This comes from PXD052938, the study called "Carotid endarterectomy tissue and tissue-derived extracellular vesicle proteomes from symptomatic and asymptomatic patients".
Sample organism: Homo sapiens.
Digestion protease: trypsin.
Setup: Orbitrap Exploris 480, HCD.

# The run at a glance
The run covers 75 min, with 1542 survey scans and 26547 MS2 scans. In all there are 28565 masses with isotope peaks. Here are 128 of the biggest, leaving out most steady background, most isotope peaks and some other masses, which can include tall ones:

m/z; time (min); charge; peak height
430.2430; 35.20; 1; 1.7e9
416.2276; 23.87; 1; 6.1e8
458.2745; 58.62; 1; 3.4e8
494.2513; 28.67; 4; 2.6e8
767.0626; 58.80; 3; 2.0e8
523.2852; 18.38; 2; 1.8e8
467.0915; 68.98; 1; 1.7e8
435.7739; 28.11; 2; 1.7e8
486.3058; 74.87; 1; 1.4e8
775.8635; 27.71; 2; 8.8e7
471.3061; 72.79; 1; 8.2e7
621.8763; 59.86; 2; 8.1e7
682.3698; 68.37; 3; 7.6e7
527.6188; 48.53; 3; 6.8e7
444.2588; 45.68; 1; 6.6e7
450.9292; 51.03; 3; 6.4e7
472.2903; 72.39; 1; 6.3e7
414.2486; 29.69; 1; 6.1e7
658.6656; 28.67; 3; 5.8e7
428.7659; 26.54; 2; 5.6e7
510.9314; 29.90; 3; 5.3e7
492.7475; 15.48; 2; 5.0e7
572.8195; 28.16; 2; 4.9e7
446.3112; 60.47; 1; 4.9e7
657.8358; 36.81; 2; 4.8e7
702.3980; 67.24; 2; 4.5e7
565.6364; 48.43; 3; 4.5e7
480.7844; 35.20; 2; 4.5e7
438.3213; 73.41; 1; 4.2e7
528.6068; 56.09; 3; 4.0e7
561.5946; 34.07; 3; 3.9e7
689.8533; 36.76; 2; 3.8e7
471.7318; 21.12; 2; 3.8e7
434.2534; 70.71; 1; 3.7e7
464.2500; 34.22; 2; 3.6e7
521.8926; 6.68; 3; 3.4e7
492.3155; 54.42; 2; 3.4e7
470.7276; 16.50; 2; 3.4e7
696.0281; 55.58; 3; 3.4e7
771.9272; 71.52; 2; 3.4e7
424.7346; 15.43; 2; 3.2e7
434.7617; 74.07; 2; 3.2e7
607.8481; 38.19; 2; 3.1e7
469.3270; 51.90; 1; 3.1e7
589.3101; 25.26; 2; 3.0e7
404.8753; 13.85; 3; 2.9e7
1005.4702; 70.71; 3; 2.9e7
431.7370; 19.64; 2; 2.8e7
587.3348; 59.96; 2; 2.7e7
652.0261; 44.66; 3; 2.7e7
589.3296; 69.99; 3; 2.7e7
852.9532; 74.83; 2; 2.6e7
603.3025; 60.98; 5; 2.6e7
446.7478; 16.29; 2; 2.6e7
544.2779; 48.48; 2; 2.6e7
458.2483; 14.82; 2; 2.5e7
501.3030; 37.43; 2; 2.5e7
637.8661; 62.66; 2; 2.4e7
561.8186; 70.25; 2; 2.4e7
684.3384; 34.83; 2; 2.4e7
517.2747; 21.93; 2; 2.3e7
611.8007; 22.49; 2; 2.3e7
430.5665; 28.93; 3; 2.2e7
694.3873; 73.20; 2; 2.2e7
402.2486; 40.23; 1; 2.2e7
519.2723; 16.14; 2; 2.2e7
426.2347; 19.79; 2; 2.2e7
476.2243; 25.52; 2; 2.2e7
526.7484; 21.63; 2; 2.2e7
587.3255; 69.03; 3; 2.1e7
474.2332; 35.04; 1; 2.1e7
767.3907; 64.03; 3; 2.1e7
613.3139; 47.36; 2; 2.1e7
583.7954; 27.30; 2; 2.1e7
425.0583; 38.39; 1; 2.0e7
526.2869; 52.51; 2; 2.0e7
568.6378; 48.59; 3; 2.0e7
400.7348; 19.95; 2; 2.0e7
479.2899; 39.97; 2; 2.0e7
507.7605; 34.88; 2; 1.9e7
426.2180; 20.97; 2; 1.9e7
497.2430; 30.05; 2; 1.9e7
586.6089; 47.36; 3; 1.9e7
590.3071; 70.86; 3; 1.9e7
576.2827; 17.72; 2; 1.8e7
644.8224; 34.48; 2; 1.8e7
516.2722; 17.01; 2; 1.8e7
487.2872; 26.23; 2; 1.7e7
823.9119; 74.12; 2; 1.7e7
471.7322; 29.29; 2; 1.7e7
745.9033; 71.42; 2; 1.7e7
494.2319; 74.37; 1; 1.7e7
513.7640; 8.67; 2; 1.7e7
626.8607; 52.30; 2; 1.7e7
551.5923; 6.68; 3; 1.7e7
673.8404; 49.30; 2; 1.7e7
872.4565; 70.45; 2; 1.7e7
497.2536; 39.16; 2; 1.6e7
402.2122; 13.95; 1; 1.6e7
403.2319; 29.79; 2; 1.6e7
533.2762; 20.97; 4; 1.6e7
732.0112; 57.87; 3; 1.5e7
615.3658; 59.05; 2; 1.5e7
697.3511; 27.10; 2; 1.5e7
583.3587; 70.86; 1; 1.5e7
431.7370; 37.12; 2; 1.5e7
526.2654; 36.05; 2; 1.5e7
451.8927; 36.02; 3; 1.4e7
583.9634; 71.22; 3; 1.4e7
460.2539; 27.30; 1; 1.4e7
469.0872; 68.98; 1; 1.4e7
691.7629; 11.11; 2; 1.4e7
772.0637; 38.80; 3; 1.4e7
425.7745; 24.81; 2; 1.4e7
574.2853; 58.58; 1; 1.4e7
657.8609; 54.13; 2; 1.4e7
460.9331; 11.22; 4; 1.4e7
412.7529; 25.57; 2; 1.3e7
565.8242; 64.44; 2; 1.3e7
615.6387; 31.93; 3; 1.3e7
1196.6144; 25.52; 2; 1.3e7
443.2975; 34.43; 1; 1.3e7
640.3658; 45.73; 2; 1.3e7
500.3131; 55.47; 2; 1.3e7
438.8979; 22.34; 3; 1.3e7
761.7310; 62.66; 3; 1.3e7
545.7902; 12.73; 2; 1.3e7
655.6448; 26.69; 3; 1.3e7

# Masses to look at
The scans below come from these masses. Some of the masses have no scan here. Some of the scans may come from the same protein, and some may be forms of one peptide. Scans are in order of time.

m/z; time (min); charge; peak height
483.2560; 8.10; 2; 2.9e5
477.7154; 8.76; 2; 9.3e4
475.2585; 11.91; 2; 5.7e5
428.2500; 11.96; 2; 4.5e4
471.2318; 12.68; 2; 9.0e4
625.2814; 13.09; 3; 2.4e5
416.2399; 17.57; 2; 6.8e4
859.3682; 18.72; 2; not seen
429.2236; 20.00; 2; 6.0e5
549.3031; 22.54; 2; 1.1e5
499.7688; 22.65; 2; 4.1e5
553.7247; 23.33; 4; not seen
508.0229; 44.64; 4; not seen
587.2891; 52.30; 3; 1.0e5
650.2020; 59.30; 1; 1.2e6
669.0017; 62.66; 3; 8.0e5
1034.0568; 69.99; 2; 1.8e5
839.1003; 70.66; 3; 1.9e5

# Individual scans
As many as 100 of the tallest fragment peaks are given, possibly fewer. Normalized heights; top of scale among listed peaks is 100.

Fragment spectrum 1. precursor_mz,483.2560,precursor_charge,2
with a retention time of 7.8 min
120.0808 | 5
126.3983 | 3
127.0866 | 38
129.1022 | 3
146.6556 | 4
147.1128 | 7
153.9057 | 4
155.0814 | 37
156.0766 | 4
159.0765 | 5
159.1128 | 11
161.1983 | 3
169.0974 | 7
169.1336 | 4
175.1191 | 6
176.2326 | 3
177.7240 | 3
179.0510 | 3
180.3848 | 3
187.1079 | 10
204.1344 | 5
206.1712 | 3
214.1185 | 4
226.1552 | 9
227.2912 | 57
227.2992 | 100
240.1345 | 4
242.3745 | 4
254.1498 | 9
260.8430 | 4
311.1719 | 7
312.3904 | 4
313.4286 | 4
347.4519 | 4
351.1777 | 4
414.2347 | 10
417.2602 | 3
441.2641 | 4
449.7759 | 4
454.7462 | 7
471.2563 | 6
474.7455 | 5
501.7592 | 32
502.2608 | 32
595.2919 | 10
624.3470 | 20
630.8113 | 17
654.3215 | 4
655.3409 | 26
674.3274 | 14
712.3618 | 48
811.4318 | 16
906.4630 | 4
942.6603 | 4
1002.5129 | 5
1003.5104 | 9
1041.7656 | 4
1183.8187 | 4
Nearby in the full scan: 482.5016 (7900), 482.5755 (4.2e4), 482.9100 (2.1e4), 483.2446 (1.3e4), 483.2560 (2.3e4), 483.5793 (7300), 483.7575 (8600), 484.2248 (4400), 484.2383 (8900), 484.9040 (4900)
Assignments: y1+ (147.1128); y2+ (204.1344); y4+ (414.2347); y5+ (471.2563); y7+ (655.3409); y8+ (712.3618); y9+ (811.4318); y10++ (454.7462); b2+ (155.0814); b3+ (254.1498); b4+ (311.1719); y1-H2O+ (129.1022); y2-NH3+ (187.1079); a2+ (127.0866); a3+ (226.1552); precursor-NH3++ (474.7455)
Sequences that fit:
* GPVGPSGPP[+15.9949]GK, 70%

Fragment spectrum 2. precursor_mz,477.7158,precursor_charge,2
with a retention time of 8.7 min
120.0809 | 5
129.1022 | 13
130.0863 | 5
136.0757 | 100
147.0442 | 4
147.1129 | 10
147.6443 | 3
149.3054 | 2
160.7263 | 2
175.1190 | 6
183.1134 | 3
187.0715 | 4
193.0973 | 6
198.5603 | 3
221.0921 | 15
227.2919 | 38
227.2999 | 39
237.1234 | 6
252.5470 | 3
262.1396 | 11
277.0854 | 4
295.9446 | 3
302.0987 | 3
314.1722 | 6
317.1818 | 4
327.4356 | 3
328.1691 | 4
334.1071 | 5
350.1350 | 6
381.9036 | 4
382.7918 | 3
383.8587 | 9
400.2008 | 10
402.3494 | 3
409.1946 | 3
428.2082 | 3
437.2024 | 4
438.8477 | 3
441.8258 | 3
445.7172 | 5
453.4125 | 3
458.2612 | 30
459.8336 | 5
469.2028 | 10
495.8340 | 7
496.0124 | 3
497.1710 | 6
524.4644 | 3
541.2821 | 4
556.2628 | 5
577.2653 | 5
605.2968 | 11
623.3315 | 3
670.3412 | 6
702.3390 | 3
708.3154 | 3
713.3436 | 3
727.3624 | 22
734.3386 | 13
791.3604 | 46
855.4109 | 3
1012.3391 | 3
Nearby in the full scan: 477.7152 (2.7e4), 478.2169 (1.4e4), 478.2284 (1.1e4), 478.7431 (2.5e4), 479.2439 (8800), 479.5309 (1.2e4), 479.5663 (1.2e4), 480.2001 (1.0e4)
Assignments: y1+ (147.1129); y2+ (262.1396); y4+ (458.2612); y5+ (605.2968); y6+ (734.3386); y7+ (791.3604); b2+ (221.0921); b3+ (350.1350); b4+ (497.1710); y1-H2O+ (129.1022); y1-NH3+ (130.0863); y6-CH4SO+ (670.3412); y7-CH4SO+ (727.3624); a2+ (193.0973); precursor-CH4SO++ (445.7172); precursor-NH3++ (469.2028); int(GE) (187.0715); int(EM[+15.9949]) (277.0854); int(GEM[+15.9949]) (334.1071); immonium Y (136.0757)
Sequences that fit:
* YGEM[+15.9949]PVDK, 99%

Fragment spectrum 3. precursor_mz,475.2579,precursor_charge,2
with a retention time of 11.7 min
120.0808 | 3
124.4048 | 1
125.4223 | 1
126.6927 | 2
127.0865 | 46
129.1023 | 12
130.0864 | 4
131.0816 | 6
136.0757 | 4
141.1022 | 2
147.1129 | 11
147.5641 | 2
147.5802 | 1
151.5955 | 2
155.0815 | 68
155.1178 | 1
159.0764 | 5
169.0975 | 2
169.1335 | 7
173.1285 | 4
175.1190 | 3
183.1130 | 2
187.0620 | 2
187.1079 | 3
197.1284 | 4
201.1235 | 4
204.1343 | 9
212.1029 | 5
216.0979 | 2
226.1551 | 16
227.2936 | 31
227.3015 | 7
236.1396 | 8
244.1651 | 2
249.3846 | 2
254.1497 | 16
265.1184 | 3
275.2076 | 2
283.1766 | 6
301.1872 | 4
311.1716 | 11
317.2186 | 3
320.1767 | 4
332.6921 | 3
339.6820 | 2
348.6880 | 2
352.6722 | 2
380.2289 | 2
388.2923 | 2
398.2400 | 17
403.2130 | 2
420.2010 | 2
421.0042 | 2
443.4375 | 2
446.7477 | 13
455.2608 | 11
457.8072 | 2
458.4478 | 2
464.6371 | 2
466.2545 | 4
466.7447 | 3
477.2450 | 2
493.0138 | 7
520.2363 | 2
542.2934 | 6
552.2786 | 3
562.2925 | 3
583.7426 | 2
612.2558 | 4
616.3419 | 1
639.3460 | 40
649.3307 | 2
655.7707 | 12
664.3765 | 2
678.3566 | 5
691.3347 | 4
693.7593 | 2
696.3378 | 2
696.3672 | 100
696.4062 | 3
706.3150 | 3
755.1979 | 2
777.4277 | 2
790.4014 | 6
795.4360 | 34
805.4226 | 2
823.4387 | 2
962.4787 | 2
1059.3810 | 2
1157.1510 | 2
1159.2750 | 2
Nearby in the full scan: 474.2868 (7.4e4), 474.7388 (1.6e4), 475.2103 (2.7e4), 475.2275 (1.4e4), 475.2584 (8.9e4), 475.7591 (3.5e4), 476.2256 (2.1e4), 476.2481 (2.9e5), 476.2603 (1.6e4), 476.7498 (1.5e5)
Assignments: y1+ (147.1129); y2+ (204.1343); y3+ (301.1872); y4+ (398.2400); y5+ (455.2608); y6+ (542.2934); y7+ (639.3460); y7++ (320.1767); y8+ (696.3672); y8++ (348.6880); y9+ (795.4360); y10++ (446.7477); b2+ (155.0815); b3+ (254.1497); b4+ (311.1716); b7+ (552.2786); b8+ (649.3307); y1-H2O+ (129.1023); y1-NH3+ (130.0864); y2-NH3+ (187.1079); y3-H2O+ (283.1766); y4-H2O+ (380.2289); y8-H2O+ (678.3566); y8-H2O++ (339.6820); y9-H2O+ (777.4277); b3-H2O+ (236.1396); b6-H2O+ (477.2450); a2+ (127.0865); a3+ (226.1551); precursor-H2O++ (466.2545); precursor-NH3++ (466.7447); int(PV-CO) (169.1335); int(PV) (197.1284)
Sequences that fit:
* GPVGPSGPPGK, 99%

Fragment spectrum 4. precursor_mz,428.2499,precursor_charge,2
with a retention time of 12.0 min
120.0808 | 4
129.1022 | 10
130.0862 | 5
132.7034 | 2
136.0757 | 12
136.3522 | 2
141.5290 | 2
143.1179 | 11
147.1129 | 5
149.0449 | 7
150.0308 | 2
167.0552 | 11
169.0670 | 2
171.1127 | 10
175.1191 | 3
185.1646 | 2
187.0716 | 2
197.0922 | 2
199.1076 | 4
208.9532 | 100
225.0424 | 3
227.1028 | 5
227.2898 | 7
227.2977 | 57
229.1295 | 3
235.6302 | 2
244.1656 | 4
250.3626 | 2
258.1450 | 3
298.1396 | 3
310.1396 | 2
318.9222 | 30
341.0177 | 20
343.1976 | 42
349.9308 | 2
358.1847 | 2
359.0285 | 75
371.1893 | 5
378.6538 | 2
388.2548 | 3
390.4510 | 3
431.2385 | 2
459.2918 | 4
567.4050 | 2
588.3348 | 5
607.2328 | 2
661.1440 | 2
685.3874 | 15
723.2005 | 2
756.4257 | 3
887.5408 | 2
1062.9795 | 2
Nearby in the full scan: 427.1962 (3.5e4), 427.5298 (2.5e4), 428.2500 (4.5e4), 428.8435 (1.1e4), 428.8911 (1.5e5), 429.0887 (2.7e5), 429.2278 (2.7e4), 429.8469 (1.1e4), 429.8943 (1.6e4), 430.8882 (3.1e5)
Assignments: y1+ (147.1129); y3+ (388.2548); y4+ (459.2918); y5+ (588.3348); y6+ (685.3874); y6++ (343.1976); y7+ (756.4257); b2+ (171.1127); y1-H2O+ (129.1022); y1-NH3+ (130.0862); y2-NH3+ (258.1450); a2+ (143.1179); int(APE) (298.1396)
Sequences that fit:
* VAPEALQK, 99%

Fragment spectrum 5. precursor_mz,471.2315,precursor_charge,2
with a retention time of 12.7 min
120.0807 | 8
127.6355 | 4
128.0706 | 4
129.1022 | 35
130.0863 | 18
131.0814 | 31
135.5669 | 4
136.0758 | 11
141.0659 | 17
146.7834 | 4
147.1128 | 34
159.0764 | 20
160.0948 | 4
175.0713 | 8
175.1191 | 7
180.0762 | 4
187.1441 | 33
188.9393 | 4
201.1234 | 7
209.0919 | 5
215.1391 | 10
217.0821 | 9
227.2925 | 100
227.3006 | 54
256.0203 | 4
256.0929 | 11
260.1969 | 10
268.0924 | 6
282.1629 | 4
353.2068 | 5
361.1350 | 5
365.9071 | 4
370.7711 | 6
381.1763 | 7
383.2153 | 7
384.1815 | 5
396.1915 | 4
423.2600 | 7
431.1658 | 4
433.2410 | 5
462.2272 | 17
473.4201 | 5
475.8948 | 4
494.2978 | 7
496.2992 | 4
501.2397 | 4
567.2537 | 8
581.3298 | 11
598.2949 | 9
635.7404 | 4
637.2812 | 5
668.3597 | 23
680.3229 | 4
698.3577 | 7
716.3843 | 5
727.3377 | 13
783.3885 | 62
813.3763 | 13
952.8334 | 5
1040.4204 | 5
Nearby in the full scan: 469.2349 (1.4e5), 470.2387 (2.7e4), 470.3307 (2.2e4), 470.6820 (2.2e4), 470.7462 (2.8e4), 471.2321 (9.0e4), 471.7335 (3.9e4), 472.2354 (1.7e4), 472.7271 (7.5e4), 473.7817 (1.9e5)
Assignments: y1+ (147.1128); y2+ (260.1969); y3+ (423.2600); y4+ (494.2978); y5+ (581.3298); y6+ (668.3597); y7+ (783.3885); b2+ (159.0764); b4+ (361.1350); y1-H2O+ (129.1022); y1-NH3+ (130.0863); y5-H2O++ (282.1629); b2-H2O+ (141.0659); b3-H2O+ (256.0929); a2+ (131.0814); precursor-H2O++ (462.2272); immonium Y (136.0758)
Sequences that fit:
* GTDSSAYIK, 99%

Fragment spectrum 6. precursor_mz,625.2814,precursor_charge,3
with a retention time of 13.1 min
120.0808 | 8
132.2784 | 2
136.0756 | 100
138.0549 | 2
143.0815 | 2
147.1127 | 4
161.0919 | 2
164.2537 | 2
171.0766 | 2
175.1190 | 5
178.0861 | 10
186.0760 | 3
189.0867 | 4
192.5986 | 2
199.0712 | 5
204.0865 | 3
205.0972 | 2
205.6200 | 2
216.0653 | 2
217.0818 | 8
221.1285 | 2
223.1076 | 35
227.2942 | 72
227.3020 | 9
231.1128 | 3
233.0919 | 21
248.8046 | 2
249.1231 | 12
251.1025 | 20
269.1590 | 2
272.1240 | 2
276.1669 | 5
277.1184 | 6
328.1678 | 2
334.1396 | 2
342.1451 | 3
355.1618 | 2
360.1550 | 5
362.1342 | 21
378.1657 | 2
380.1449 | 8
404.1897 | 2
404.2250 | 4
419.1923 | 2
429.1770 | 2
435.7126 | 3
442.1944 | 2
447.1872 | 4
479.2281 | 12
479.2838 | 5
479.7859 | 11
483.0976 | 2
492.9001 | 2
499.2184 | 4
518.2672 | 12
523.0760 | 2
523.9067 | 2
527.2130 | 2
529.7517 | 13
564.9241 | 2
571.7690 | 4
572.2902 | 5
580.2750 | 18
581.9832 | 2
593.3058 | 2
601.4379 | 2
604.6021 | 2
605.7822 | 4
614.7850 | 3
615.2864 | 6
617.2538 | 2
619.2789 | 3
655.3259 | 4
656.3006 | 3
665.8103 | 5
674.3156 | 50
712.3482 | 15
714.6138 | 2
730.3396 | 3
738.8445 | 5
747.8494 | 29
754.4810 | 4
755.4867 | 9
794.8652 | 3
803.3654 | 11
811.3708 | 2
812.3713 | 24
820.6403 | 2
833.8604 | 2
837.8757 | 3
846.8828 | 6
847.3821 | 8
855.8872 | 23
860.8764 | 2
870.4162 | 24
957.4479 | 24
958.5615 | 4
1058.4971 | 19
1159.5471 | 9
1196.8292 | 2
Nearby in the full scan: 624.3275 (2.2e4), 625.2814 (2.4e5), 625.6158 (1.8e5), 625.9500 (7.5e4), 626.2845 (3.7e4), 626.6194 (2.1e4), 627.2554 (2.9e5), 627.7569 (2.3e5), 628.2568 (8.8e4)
Assignments: y1+ (175.1190); y2+ (276.1669); y3+ (404.2250); y4+ (518.2672); y5+ (655.3259); y5++ (328.1678); y6+ (712.3482); y8+ (870.4162); y8++ (435.7126); y9+ (957.4479); y9++ (479.2281); y10+ (1058.4971); y10++ (529.7517); y11+ (1159.5471); y11++ (580.2750); y13++ (674.3156); y14++ (747.8494); y15++ (812.3713); y16++ (855.8872); b2+ (251.1025); b3+ (380.1449); b4+ (527.2130); y12-H2O++ (614.7850); y14-H2O++ (738.8445); y15-H2O++ (803.3654); y16-H2O++ (846.8828); b2-H2O+ (233.0919); b3-H2O+ (362.1342); a2+ (223.1076); a4+ (499.2184); precursor-H2O+++ (619.2789); int(TS-CO) (161.0919); int(TS-H2O) (171.0766); int(TS) (189.0867); int(SE-H2O) (199.0712); int(SE) (217.0818); int(FT-CO) (221.1285); int(FT-H2O) (231.1128); int(FT) (249.1231); int(EF) (277.1184); int(EFT-H2O) (360.1550); int(EFT) (378.1657); immonium F (120.0808); immonium Y (136.0756); y16-H2O++ iso1 (847.3821)
Sequences that fit:
* YSEFTSTTSGTGHNQTR, 99%

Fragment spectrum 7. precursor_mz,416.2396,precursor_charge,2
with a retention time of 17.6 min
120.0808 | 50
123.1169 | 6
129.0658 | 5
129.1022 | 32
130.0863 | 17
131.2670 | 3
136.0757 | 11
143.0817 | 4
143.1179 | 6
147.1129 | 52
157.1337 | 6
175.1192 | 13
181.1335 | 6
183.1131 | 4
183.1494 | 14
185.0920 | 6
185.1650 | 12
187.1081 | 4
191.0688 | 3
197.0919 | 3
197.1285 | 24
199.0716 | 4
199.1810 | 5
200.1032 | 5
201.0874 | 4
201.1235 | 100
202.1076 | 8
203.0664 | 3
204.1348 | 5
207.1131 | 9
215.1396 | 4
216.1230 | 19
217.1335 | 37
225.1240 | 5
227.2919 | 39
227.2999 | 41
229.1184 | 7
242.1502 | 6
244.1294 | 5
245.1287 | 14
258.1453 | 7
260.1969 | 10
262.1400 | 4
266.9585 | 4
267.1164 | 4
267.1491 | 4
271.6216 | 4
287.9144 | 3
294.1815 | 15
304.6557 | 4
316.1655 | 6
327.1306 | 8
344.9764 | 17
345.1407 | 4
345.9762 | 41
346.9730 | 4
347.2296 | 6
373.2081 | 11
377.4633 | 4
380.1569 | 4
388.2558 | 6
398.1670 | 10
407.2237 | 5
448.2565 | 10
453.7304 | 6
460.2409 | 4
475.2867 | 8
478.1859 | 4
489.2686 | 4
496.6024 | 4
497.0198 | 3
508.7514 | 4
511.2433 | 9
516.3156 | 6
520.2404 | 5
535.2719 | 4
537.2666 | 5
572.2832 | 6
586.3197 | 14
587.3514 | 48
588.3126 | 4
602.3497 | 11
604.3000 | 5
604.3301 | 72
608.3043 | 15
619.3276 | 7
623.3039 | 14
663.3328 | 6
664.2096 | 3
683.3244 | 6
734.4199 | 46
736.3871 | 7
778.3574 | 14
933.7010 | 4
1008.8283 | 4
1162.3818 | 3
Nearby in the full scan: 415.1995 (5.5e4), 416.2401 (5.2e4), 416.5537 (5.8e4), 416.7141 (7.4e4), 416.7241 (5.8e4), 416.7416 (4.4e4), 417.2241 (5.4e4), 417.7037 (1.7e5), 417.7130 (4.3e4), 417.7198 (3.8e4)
Assignments: y1+ (147.1129); y2+ (260.1969); y4+ (388.2558); y5+ (516.3156); y6+ (587.3514); y6++ (294.1815); y7+ (734.4199); b2+ (245.1287); b3+ (316.1655); b6+ (572.2832); y1-H2O+ (129.1022); y1-NH3+ (130.0863); a2+ (217.1335); int(GAL) (242.1502); immonium F (120.0808)
Sequences that fit:
* PFAQGALK, 99%

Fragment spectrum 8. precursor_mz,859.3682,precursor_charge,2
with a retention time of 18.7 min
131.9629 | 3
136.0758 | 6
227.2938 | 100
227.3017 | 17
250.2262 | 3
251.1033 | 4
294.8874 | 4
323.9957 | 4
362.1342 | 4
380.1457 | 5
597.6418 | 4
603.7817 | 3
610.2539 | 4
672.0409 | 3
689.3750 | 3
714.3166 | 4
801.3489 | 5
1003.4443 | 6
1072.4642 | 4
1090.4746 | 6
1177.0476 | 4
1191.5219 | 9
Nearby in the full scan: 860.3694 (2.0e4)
Relative to scan 6, this peptide measures about 156.10 Da lighter. Shared peaks include that scan's b2+ and b3+. Moved by the same mass: that scan's y8+ to 714.3166 (y7+ here), y9+ to 801.3489 (y8+ here), y11+ to 1003.4443 (y10+ here).
Assignments: y7+ (714.3166); y8+ (801.3489); y10+ (1003.4443); y11+ (1090.4746); y12+ (1191.5219); b2+ (251.1033); b3+ (380.1457); y11-H2O+ (1072.4642); b3-H2O+ (362.1342); b5-H2O+ (610.2539); immonium Y (136.0758)
Sequences that fit:
* YSEFTSTTSGTGHNQT, 90%

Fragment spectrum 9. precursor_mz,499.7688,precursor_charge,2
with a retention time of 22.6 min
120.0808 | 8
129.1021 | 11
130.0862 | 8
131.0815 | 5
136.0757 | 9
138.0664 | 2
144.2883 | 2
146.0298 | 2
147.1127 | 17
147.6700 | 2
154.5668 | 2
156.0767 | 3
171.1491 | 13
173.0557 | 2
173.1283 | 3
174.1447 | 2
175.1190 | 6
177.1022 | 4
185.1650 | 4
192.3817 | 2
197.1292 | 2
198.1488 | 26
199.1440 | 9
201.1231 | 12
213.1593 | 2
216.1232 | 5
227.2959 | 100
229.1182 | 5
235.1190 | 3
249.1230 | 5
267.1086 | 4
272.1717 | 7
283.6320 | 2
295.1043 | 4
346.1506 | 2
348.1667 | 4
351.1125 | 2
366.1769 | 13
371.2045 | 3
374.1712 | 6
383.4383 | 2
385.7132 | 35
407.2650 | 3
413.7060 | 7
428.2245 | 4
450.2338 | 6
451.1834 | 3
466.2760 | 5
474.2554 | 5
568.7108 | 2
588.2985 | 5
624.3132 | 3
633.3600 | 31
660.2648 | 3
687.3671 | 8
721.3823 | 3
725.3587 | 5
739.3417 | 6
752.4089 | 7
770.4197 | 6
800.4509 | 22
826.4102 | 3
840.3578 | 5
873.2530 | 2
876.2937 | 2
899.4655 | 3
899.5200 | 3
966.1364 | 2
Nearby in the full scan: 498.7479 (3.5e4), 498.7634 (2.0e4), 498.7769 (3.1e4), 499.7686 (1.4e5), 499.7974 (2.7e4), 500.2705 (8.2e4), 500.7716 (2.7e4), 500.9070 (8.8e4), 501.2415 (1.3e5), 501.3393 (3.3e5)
Assignments: y1+ (147.1127); y3+ (407.2650); y5+ (633.3600); y6+ (770.4197); y6++ (385.7132); y7+ (899.4655); y7++ (450.2338); b2+ (229.1182); b3+ (366.1769); b6+ (739.3417); y1-H2O+ (129.1021); y1-NH3+ (130.0862); y6-H2O+ (752.4089); b3-H2O+ (348.1667); a2+ (201.1231); int(PEF) (374.1712); immonium F (120.0808)
Sequences that fit:
* VEHPEFLK, 99%

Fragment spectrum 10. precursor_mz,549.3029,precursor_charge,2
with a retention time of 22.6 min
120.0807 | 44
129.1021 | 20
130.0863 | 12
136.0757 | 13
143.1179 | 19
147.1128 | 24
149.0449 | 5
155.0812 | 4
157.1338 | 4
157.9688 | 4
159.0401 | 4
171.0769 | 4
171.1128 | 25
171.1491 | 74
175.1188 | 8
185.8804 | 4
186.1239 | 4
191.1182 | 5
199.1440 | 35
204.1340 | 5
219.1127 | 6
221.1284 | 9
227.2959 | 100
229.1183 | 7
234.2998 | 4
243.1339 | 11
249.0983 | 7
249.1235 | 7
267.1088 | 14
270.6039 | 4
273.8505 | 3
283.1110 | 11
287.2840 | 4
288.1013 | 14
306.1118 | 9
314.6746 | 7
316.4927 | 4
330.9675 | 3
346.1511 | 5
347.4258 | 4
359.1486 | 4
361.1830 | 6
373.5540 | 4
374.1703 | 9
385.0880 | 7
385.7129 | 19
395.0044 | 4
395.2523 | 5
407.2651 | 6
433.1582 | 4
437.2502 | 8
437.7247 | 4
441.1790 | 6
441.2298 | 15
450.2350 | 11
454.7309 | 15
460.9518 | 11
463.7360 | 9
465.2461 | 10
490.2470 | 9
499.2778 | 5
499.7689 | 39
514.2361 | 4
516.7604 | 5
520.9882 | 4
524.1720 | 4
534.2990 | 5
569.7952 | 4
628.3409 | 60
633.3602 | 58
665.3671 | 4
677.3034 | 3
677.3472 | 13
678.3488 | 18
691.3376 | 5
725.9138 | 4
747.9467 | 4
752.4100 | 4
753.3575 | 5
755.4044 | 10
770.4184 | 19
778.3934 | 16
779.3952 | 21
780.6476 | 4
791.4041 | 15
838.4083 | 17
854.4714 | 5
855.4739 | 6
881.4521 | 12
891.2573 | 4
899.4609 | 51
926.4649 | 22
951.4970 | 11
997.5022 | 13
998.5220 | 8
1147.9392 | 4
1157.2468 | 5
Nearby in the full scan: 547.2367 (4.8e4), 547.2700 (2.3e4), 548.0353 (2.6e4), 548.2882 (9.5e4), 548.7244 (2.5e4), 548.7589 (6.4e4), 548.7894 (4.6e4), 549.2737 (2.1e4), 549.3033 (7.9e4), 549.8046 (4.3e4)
Compared with scan 9, this peptide measures about 99.07 Da heavier. The peaks in common include that scan's y1+, y3+, y5+, y6+, y6++, y7+ and y7++. Shifted by that mass: that scan's b3+ to 465.2461 (b4+ here), b6+ to 838.4083 (b7+ here).
Assignments: y1+ (147.1128); y3+ (407.2651); y5+ (633.3602); y6+ (770.4184); y6++ (385.7129); y7+ (899.4609); y7++ (450.2350); y8+ (998.5220); y8++ (499.7689); b2+ (199.1440); b4+ (465.2461); b6+ (691.3376); b7+ (838.4083); b8+ (951.4970); y1-H2O+ (129.1021); y1-NH3+ (130.0863); y6-H2O+ (752.4100); y7-H2O+ (881.4521); y7-H2O++ (441.2298); a2+ (171.1491); a4+ (437.2502); int(PEF) (374.1703); immonium F (120.0807)
Sequences that fit:
* VVEHPEFLK, 99%

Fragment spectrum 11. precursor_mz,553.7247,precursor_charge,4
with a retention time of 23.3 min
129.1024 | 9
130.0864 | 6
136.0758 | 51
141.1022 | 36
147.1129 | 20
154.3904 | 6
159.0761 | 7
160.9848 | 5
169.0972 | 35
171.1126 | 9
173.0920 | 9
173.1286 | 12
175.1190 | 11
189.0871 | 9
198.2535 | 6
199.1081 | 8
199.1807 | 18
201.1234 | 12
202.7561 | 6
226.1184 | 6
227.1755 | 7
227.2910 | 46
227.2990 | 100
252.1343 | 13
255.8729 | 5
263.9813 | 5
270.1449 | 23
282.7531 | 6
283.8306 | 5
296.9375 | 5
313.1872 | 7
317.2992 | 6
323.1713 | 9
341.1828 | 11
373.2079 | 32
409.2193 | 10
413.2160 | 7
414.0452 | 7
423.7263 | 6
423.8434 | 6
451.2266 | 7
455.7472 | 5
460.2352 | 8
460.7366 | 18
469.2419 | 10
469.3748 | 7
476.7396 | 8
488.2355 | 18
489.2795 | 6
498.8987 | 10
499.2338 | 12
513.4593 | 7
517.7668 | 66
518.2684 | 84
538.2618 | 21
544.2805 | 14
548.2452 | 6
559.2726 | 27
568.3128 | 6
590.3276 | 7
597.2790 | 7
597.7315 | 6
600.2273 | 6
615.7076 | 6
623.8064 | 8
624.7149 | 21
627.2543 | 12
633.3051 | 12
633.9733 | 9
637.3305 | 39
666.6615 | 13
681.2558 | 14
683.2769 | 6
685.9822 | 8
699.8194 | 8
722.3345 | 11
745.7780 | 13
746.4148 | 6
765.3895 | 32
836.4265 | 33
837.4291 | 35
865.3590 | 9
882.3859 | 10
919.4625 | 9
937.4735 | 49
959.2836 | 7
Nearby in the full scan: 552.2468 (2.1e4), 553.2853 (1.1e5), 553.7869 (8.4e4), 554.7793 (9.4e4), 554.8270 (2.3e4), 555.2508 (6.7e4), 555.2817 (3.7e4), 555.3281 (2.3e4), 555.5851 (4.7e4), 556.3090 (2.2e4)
Assignments: y1+ (147.1129); y3+ (373.2079); y4+ (488.2355); y5+ (559.2726); y6+ (722.3345); b11++ (624.7149); b12++ (681.2558); b13++ (745.7780); y1-H2O+ (129.1024); y1-NH3+ (130.0864); b11-H2O++ (615.7076); immonium Y (136.0758)
Sequences that fit:
* M[+15.9949]DDDSYSHHSGLEYADPEK, 90%
Likely also present: APTAQVESFR (2+, m/z 553.29): b2+ (169.0972); y1+ (175.1190); b3+ (270.1449); b4+ (341.1828); y3+ (409.2193); b5+ (469.2419); y4+ (538.2618); b6+ (568.3128); y5+ (637.3305); y6+ (765.3895); y7+ (836.4265); y8+ (937.4735)

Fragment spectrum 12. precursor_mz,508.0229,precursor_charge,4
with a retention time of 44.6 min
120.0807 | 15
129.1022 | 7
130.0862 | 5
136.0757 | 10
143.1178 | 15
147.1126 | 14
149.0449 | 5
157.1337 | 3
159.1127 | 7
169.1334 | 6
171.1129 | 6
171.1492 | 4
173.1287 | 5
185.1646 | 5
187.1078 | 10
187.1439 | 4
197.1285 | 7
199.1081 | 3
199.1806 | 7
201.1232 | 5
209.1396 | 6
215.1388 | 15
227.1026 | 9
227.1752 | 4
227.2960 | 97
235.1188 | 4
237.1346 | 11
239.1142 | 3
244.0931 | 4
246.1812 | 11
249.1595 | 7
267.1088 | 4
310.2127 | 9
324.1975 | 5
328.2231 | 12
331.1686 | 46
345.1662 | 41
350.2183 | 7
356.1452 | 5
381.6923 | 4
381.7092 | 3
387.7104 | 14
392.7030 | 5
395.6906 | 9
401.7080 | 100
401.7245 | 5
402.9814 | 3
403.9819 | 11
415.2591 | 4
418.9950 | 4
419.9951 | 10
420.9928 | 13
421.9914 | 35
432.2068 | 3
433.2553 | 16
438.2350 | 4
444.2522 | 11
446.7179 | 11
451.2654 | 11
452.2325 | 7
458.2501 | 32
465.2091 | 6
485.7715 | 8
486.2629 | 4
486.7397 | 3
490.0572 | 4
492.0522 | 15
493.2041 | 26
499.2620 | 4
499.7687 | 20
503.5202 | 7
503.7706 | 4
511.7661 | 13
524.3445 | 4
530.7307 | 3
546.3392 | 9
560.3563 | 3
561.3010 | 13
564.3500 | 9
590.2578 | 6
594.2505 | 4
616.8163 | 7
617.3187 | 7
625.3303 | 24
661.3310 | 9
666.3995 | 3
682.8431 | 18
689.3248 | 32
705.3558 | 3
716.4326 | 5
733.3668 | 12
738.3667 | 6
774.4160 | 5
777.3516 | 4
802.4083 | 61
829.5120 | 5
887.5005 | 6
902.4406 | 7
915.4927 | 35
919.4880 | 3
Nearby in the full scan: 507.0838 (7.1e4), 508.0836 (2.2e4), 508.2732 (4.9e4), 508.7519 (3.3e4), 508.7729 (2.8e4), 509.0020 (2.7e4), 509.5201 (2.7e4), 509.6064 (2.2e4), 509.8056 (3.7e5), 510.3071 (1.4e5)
Assignments: y1+ (147.1126); y2+ (246.1812); y8++ (511.7661); y9++ (561.3010); y10++ (625.3303); y11++ (682.8431); y12++ (733.3668); b2+ (237.1346); b3+ (350.2183); b4+ (451.2654); b5+ (564.3500); y1-H2O+ (129.1022); y1-NH3+ (130.0862); y7-H2O++ (452.2325); y10-NH3++ (616.8163); b4-H2O+ (433.2553); b5-H2O+ (546.3392); b6-H2O++ (324.1975); b7-H2O++ (381.7092); a2+ (209.1396); precursor-H2O++++ (503.5202); precursor-NH3++++ (503.7706); immonium F (120.0807); y10-NH3++ iso1 (617.3187)
Sequences that fit:
* HVLTLTDQVTRFNEEVK, 99%

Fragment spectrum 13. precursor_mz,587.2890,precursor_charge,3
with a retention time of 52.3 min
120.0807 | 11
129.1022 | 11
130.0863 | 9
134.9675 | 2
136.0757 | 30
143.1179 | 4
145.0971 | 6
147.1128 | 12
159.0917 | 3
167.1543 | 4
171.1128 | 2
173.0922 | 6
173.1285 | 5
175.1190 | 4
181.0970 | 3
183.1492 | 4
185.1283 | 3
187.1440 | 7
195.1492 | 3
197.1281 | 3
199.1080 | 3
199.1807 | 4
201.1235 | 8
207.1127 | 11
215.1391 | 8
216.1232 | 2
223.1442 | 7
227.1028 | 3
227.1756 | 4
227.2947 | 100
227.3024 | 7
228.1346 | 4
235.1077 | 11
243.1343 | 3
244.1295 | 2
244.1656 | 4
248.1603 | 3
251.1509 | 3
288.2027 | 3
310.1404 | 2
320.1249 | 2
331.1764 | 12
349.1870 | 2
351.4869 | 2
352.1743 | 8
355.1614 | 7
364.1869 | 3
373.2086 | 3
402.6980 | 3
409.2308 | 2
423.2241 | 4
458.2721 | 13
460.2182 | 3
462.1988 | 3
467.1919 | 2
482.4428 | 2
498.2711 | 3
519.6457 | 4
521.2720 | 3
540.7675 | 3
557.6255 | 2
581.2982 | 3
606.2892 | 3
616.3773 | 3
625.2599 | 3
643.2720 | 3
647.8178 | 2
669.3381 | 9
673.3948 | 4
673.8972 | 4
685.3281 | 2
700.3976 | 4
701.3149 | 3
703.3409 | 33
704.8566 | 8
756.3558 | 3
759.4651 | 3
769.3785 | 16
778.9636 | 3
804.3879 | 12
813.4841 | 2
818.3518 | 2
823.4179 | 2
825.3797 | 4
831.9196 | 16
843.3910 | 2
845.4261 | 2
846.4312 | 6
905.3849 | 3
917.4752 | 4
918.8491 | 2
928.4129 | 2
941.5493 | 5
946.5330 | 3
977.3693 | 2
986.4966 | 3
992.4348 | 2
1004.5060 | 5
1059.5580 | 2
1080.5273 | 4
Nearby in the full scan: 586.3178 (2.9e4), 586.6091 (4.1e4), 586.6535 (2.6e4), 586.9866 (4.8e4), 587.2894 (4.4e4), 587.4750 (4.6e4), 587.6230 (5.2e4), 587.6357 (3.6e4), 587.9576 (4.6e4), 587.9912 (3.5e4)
Assignments: y1+ (147.1128); y2+ (349.1870); y4+ (606.2892); y5+ (703.3409); y5++ (352.1743); y6+ (804.3879); y6++ (402.6980); y7+ (917.4752); y8+ (1004.5060); b2+ (235.1077); b6+ (643.2720); b7+ (756.3558); b8+ (843.3910); y1-H2O+ (129.1022); y1-NH3+ (130.0863); y2-H2O+ (331.1764); y3-NH3+ (460.2182); y5-H2O+ (685.3281); y8-H2O+ (986.4966); b5-H2O+ (462.1988); b6-H2O+ (625.2599); b8-H2O+ (825.3797); a2+ (207.1127); int(PEQ) (355.1614); int(SYL) (364.1869); immonium Y (136.0757); immonium W (159.0917)
Sequences that fit:
* YAASSYLSLTPEQW[+15.9949]K, 90%

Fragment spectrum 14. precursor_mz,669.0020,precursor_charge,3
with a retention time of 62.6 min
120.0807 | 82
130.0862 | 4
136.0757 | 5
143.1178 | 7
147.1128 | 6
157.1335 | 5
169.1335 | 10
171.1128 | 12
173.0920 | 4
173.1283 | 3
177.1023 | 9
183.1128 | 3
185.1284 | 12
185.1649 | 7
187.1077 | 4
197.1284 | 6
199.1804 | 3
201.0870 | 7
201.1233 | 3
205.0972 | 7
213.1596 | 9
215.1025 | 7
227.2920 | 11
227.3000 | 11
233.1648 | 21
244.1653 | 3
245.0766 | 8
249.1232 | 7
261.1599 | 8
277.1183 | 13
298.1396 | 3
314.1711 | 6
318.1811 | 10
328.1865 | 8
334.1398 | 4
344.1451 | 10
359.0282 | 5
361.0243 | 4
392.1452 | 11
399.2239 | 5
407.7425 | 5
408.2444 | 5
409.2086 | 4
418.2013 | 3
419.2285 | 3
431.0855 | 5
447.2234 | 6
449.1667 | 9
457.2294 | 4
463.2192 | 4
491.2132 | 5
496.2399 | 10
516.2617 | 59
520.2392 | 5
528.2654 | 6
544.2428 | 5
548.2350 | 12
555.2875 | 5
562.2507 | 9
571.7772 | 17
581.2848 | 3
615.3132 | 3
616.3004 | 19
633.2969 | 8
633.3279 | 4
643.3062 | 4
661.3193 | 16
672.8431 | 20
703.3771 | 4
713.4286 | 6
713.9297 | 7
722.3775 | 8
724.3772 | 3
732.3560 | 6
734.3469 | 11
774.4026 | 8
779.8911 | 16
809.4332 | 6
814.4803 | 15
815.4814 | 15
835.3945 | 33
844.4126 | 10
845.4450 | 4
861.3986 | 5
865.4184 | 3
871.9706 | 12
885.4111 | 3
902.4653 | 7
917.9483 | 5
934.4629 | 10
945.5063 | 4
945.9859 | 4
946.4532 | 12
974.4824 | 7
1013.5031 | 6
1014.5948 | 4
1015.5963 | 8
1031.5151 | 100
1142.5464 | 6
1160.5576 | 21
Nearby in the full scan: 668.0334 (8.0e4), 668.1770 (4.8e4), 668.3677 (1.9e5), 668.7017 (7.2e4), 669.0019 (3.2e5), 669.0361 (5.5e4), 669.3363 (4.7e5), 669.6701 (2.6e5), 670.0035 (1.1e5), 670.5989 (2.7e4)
Assignments: y1+ (147.1128); y3+ (409.2086); y4+ (496.2399); y5+ (633.2969); y6+ (734.3469); y7+ (835.3945); y7++ (418.2013); y8+ (934.4629); y9+ (1031.5151); y9++ (516.2617); y10+ (1160.5576); y11++ (616.3004); y12++ (672.8431); y13++ (722.3775); y14++ (779.8911); y15++ (844.4126); y16++ (917.9483); y17++ (946.4532); b2+ (171.1128); b3+ (318.1811); b4+ (447.2234); b5+ (562.2507); b6+ (661.3193); b7+ (774.4026); b8+ (845.4450); b9+ (974.4824); y1-NH3+ (130.0862); y9-H2O+ (1013.5031); y10-H2O+ (1142.5464); y10-H2O++ (571.7772); b5-H2O+ (544.2428); b6-H2O+ (643.3062); a2+ (143.1178); a4+ (419.2285); a6+ (633.3279); int(IA-CO) (157.1335); int(PV-CO) (169.1335); int(AE-CO) (173.0920); int(VT-CO) (173.1283); int(GF-CO) (177.1023); int(VT-H2O) (183.1128); int(IA) (185.1284); int(VI-CO) (185.1649); int(DV-CO) (187.1077); int(PV) (197.1284); int(AE) (201.0870); int(VT) (201.1233); int(GF) (205.0972); int(VI) (213.1596); int(DV) (215.1025); int(ED) (245.0766); int(FE-CO) (249.1232); int(FE) (277.1183); int(AEP) (298.1396); int(IAE) (314.1711); int(DVI) (328.1865); int(GFE) (334.1398); int(EDV) (344.1451); int(FED) (392.1452); int(DVIA) (399.2239); int(GFED) (449.1667); int(EDVI) (457.2294); int(FEDV) (491.2132); immonium F (120.0807)
Sequences that fit:
* LGFEDVIAEPVTTHSFDK, 99%

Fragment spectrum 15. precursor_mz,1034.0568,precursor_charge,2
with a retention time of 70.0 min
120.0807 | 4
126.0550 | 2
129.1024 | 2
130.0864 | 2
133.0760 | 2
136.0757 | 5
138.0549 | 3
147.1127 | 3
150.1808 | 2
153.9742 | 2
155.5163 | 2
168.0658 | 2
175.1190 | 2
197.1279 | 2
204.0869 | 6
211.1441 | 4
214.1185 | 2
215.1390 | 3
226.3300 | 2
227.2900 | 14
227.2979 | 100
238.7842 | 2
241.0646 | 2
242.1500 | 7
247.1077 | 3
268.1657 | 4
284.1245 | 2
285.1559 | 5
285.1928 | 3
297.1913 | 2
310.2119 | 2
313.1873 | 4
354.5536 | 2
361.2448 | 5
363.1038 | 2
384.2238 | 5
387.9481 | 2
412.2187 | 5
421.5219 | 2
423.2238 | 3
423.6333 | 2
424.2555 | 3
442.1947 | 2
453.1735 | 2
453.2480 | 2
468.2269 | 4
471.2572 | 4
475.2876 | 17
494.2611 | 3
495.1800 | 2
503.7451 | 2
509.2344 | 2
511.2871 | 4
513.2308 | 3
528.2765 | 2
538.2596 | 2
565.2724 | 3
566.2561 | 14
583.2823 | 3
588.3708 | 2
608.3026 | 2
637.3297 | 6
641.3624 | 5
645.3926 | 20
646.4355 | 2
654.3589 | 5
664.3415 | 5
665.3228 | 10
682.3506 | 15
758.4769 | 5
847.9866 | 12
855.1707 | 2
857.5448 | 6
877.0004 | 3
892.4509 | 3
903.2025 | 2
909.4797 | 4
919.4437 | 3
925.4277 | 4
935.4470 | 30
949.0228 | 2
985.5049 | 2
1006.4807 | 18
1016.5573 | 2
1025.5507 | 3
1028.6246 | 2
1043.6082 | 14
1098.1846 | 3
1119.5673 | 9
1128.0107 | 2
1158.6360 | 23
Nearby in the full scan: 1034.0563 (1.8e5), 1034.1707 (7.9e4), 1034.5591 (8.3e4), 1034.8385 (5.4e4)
Assignments: y1+ (147.1127); y3+ (361.2448); y4+ (475.2876); y5+ (588.3708); y6+ (645.3926); y7+ (758.4769); y8+ (857.5448); y10+ (1043.6082); y11+ (1158.6360); y16++ (847.9866); b7+ (583.2823); b8+ (682.3506); b10+ (909.4797); y1-H2O+ (129.1024); y1-NH3+ (130.0864); b6-NH3+ (453.1735); b7-H2O+ (565.2724); b7-NH3+ (566.2561); b8-H2O+ (664.3415); b8-NH3+ (665.3228); b10-NH3+ (892.4509); a8+ (654.3589); precursor-NH3++ (1025.5507); int(GPL) (268.1657); int(GIN) (285.1559); int(PLV) (310.2119); int(PLVN) (424.2555)
Sequences that fit:
* GNSGGPLVNLDGEVIGINTLK, 99%

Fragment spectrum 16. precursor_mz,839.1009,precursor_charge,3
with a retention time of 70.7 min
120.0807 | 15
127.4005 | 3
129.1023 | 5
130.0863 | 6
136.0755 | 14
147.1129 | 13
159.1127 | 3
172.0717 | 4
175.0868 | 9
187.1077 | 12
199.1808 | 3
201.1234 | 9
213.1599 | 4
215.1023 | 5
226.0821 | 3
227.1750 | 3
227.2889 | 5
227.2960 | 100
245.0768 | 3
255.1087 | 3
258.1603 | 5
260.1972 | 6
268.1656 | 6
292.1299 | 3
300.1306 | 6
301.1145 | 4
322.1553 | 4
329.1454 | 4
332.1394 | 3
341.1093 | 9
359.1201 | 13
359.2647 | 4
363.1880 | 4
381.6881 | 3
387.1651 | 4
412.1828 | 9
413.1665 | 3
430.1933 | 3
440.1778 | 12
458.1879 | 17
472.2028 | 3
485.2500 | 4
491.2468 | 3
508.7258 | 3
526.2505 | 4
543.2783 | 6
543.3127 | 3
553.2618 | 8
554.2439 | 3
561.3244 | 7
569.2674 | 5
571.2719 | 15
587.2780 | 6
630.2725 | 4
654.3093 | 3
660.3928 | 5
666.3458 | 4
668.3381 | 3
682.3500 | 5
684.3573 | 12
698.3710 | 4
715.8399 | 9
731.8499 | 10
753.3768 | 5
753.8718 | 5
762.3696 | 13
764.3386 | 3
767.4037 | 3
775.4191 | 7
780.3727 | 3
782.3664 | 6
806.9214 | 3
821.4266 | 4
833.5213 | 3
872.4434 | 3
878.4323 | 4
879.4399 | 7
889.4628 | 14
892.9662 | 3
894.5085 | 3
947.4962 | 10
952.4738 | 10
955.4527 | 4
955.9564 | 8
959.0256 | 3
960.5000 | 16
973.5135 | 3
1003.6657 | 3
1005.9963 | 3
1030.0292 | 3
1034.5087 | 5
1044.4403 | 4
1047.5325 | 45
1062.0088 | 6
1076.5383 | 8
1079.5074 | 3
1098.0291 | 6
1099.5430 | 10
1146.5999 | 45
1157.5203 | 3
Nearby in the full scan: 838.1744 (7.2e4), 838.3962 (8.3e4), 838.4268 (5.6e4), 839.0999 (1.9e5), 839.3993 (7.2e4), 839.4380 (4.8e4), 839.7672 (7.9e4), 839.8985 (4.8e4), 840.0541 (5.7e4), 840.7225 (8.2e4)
Assignments: y1+ (147.1129); y2+ (260.1972); y3+ (359.2647); y5+ (561.3244); y6+ (660.3928); y7+ (775.4191); y8+ (889.4628); y9+ (960.5000); y10+ (1047.5325); y11+ (1146.5999); b3+ (359.1201); b4+ (458.1879); b5+ (571.2719); b6+ (684.3573); y1-H2O+ (129.1023); y1-NH3+ (130.0863); y5-H2O+ (543.3127); y8-NH3+ (872.4434); b2-H2O+ (226.0821); b3-H2O+ (341.1093); b4-H2O+ (440.1778); b5-H2O+ (553.2618); b5-NH3+ (554.2439); b6-H2O+ (666.3458); b7-H2O+ (753.3768); a4+ (430.1933); a5+ (543.2783); int(NGQ) (300.1306); int(AND) (301.1145); int(NDV) (329.1454); int(NGQS) (387.1651)
Sequences that fit:
* ENDVIISINGQSVVSANDVSDVIK, 99%

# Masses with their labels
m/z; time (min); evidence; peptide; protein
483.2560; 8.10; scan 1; GPVGPSGPP[+15.9949]GK (uncertain); COL3A1, if the peptide is right
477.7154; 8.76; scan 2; YGEM[+15.9949]PVDK; ILK
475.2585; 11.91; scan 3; GPVGPSGPPGK; COL3A1
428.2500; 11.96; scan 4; VAPEALQK; ILK
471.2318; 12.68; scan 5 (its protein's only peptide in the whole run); GTDSSAYIK; MFSD11 (rests on one peptide)
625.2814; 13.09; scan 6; YSEFTSTTSGTGHNQTR; ADGRE5
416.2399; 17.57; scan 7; PFAQGALK; GSN
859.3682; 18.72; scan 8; YSEFTSTTSGTGHNQT; ADGRE5
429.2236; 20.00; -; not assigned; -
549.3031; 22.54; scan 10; VVEHPEFLK; GSN
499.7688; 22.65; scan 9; VEHPEFLK; GSN
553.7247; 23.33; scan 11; M[+15.9949]DDDSYSHHSGLEYADPEK; CAV2
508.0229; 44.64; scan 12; HVLTLTDQVTRFNEEVK; ITGB3
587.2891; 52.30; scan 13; YAASSYLSLTPEQW[+15.9949]K; Immunoglobulin lambda-1 light chain (P0DOX8) (or a close relative)
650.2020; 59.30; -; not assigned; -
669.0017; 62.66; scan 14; LGFEDVIAEPVTTHSFDK; CAV2
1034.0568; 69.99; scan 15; GNSGGPLVNLDGEVIGINTLK; HTRA1 (or a close relative)
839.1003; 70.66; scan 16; ENDVIISINGQSVVSANDVSDVIK; HTRA1

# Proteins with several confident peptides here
- Scans 2 and 4: 2 peptides of Scaffold protein ILK (ILK, Q13418). These scans cover residues 132-139 and 356-363 of its 452 residues.
- Scans 6 and 8: 2 peptides of Adhesion G protein-coupled receptor E5 (ADGRE5, P48960). These scans cover residues 810-826 of its 835 residues.
- Scans 7, 9 and 10: 3 peptides of Gelsolin (GSN, P06396). These scans cover residues 53-61 and 320-327 of its 782 residues.
- Scans 11 and 14: 2 peptides of Caveolin-2 (CAV2, P51636). These scans cover residues 14-32 and 51-68 of its 162 residues.
- Scans 15 and 16: 2 peptides of Serine protease HTRA1 (HTRA1, Q92743). These scans cover residues 326-346 and 430-453 of its 480 residues. 1 of the peptides could also come from a close relative.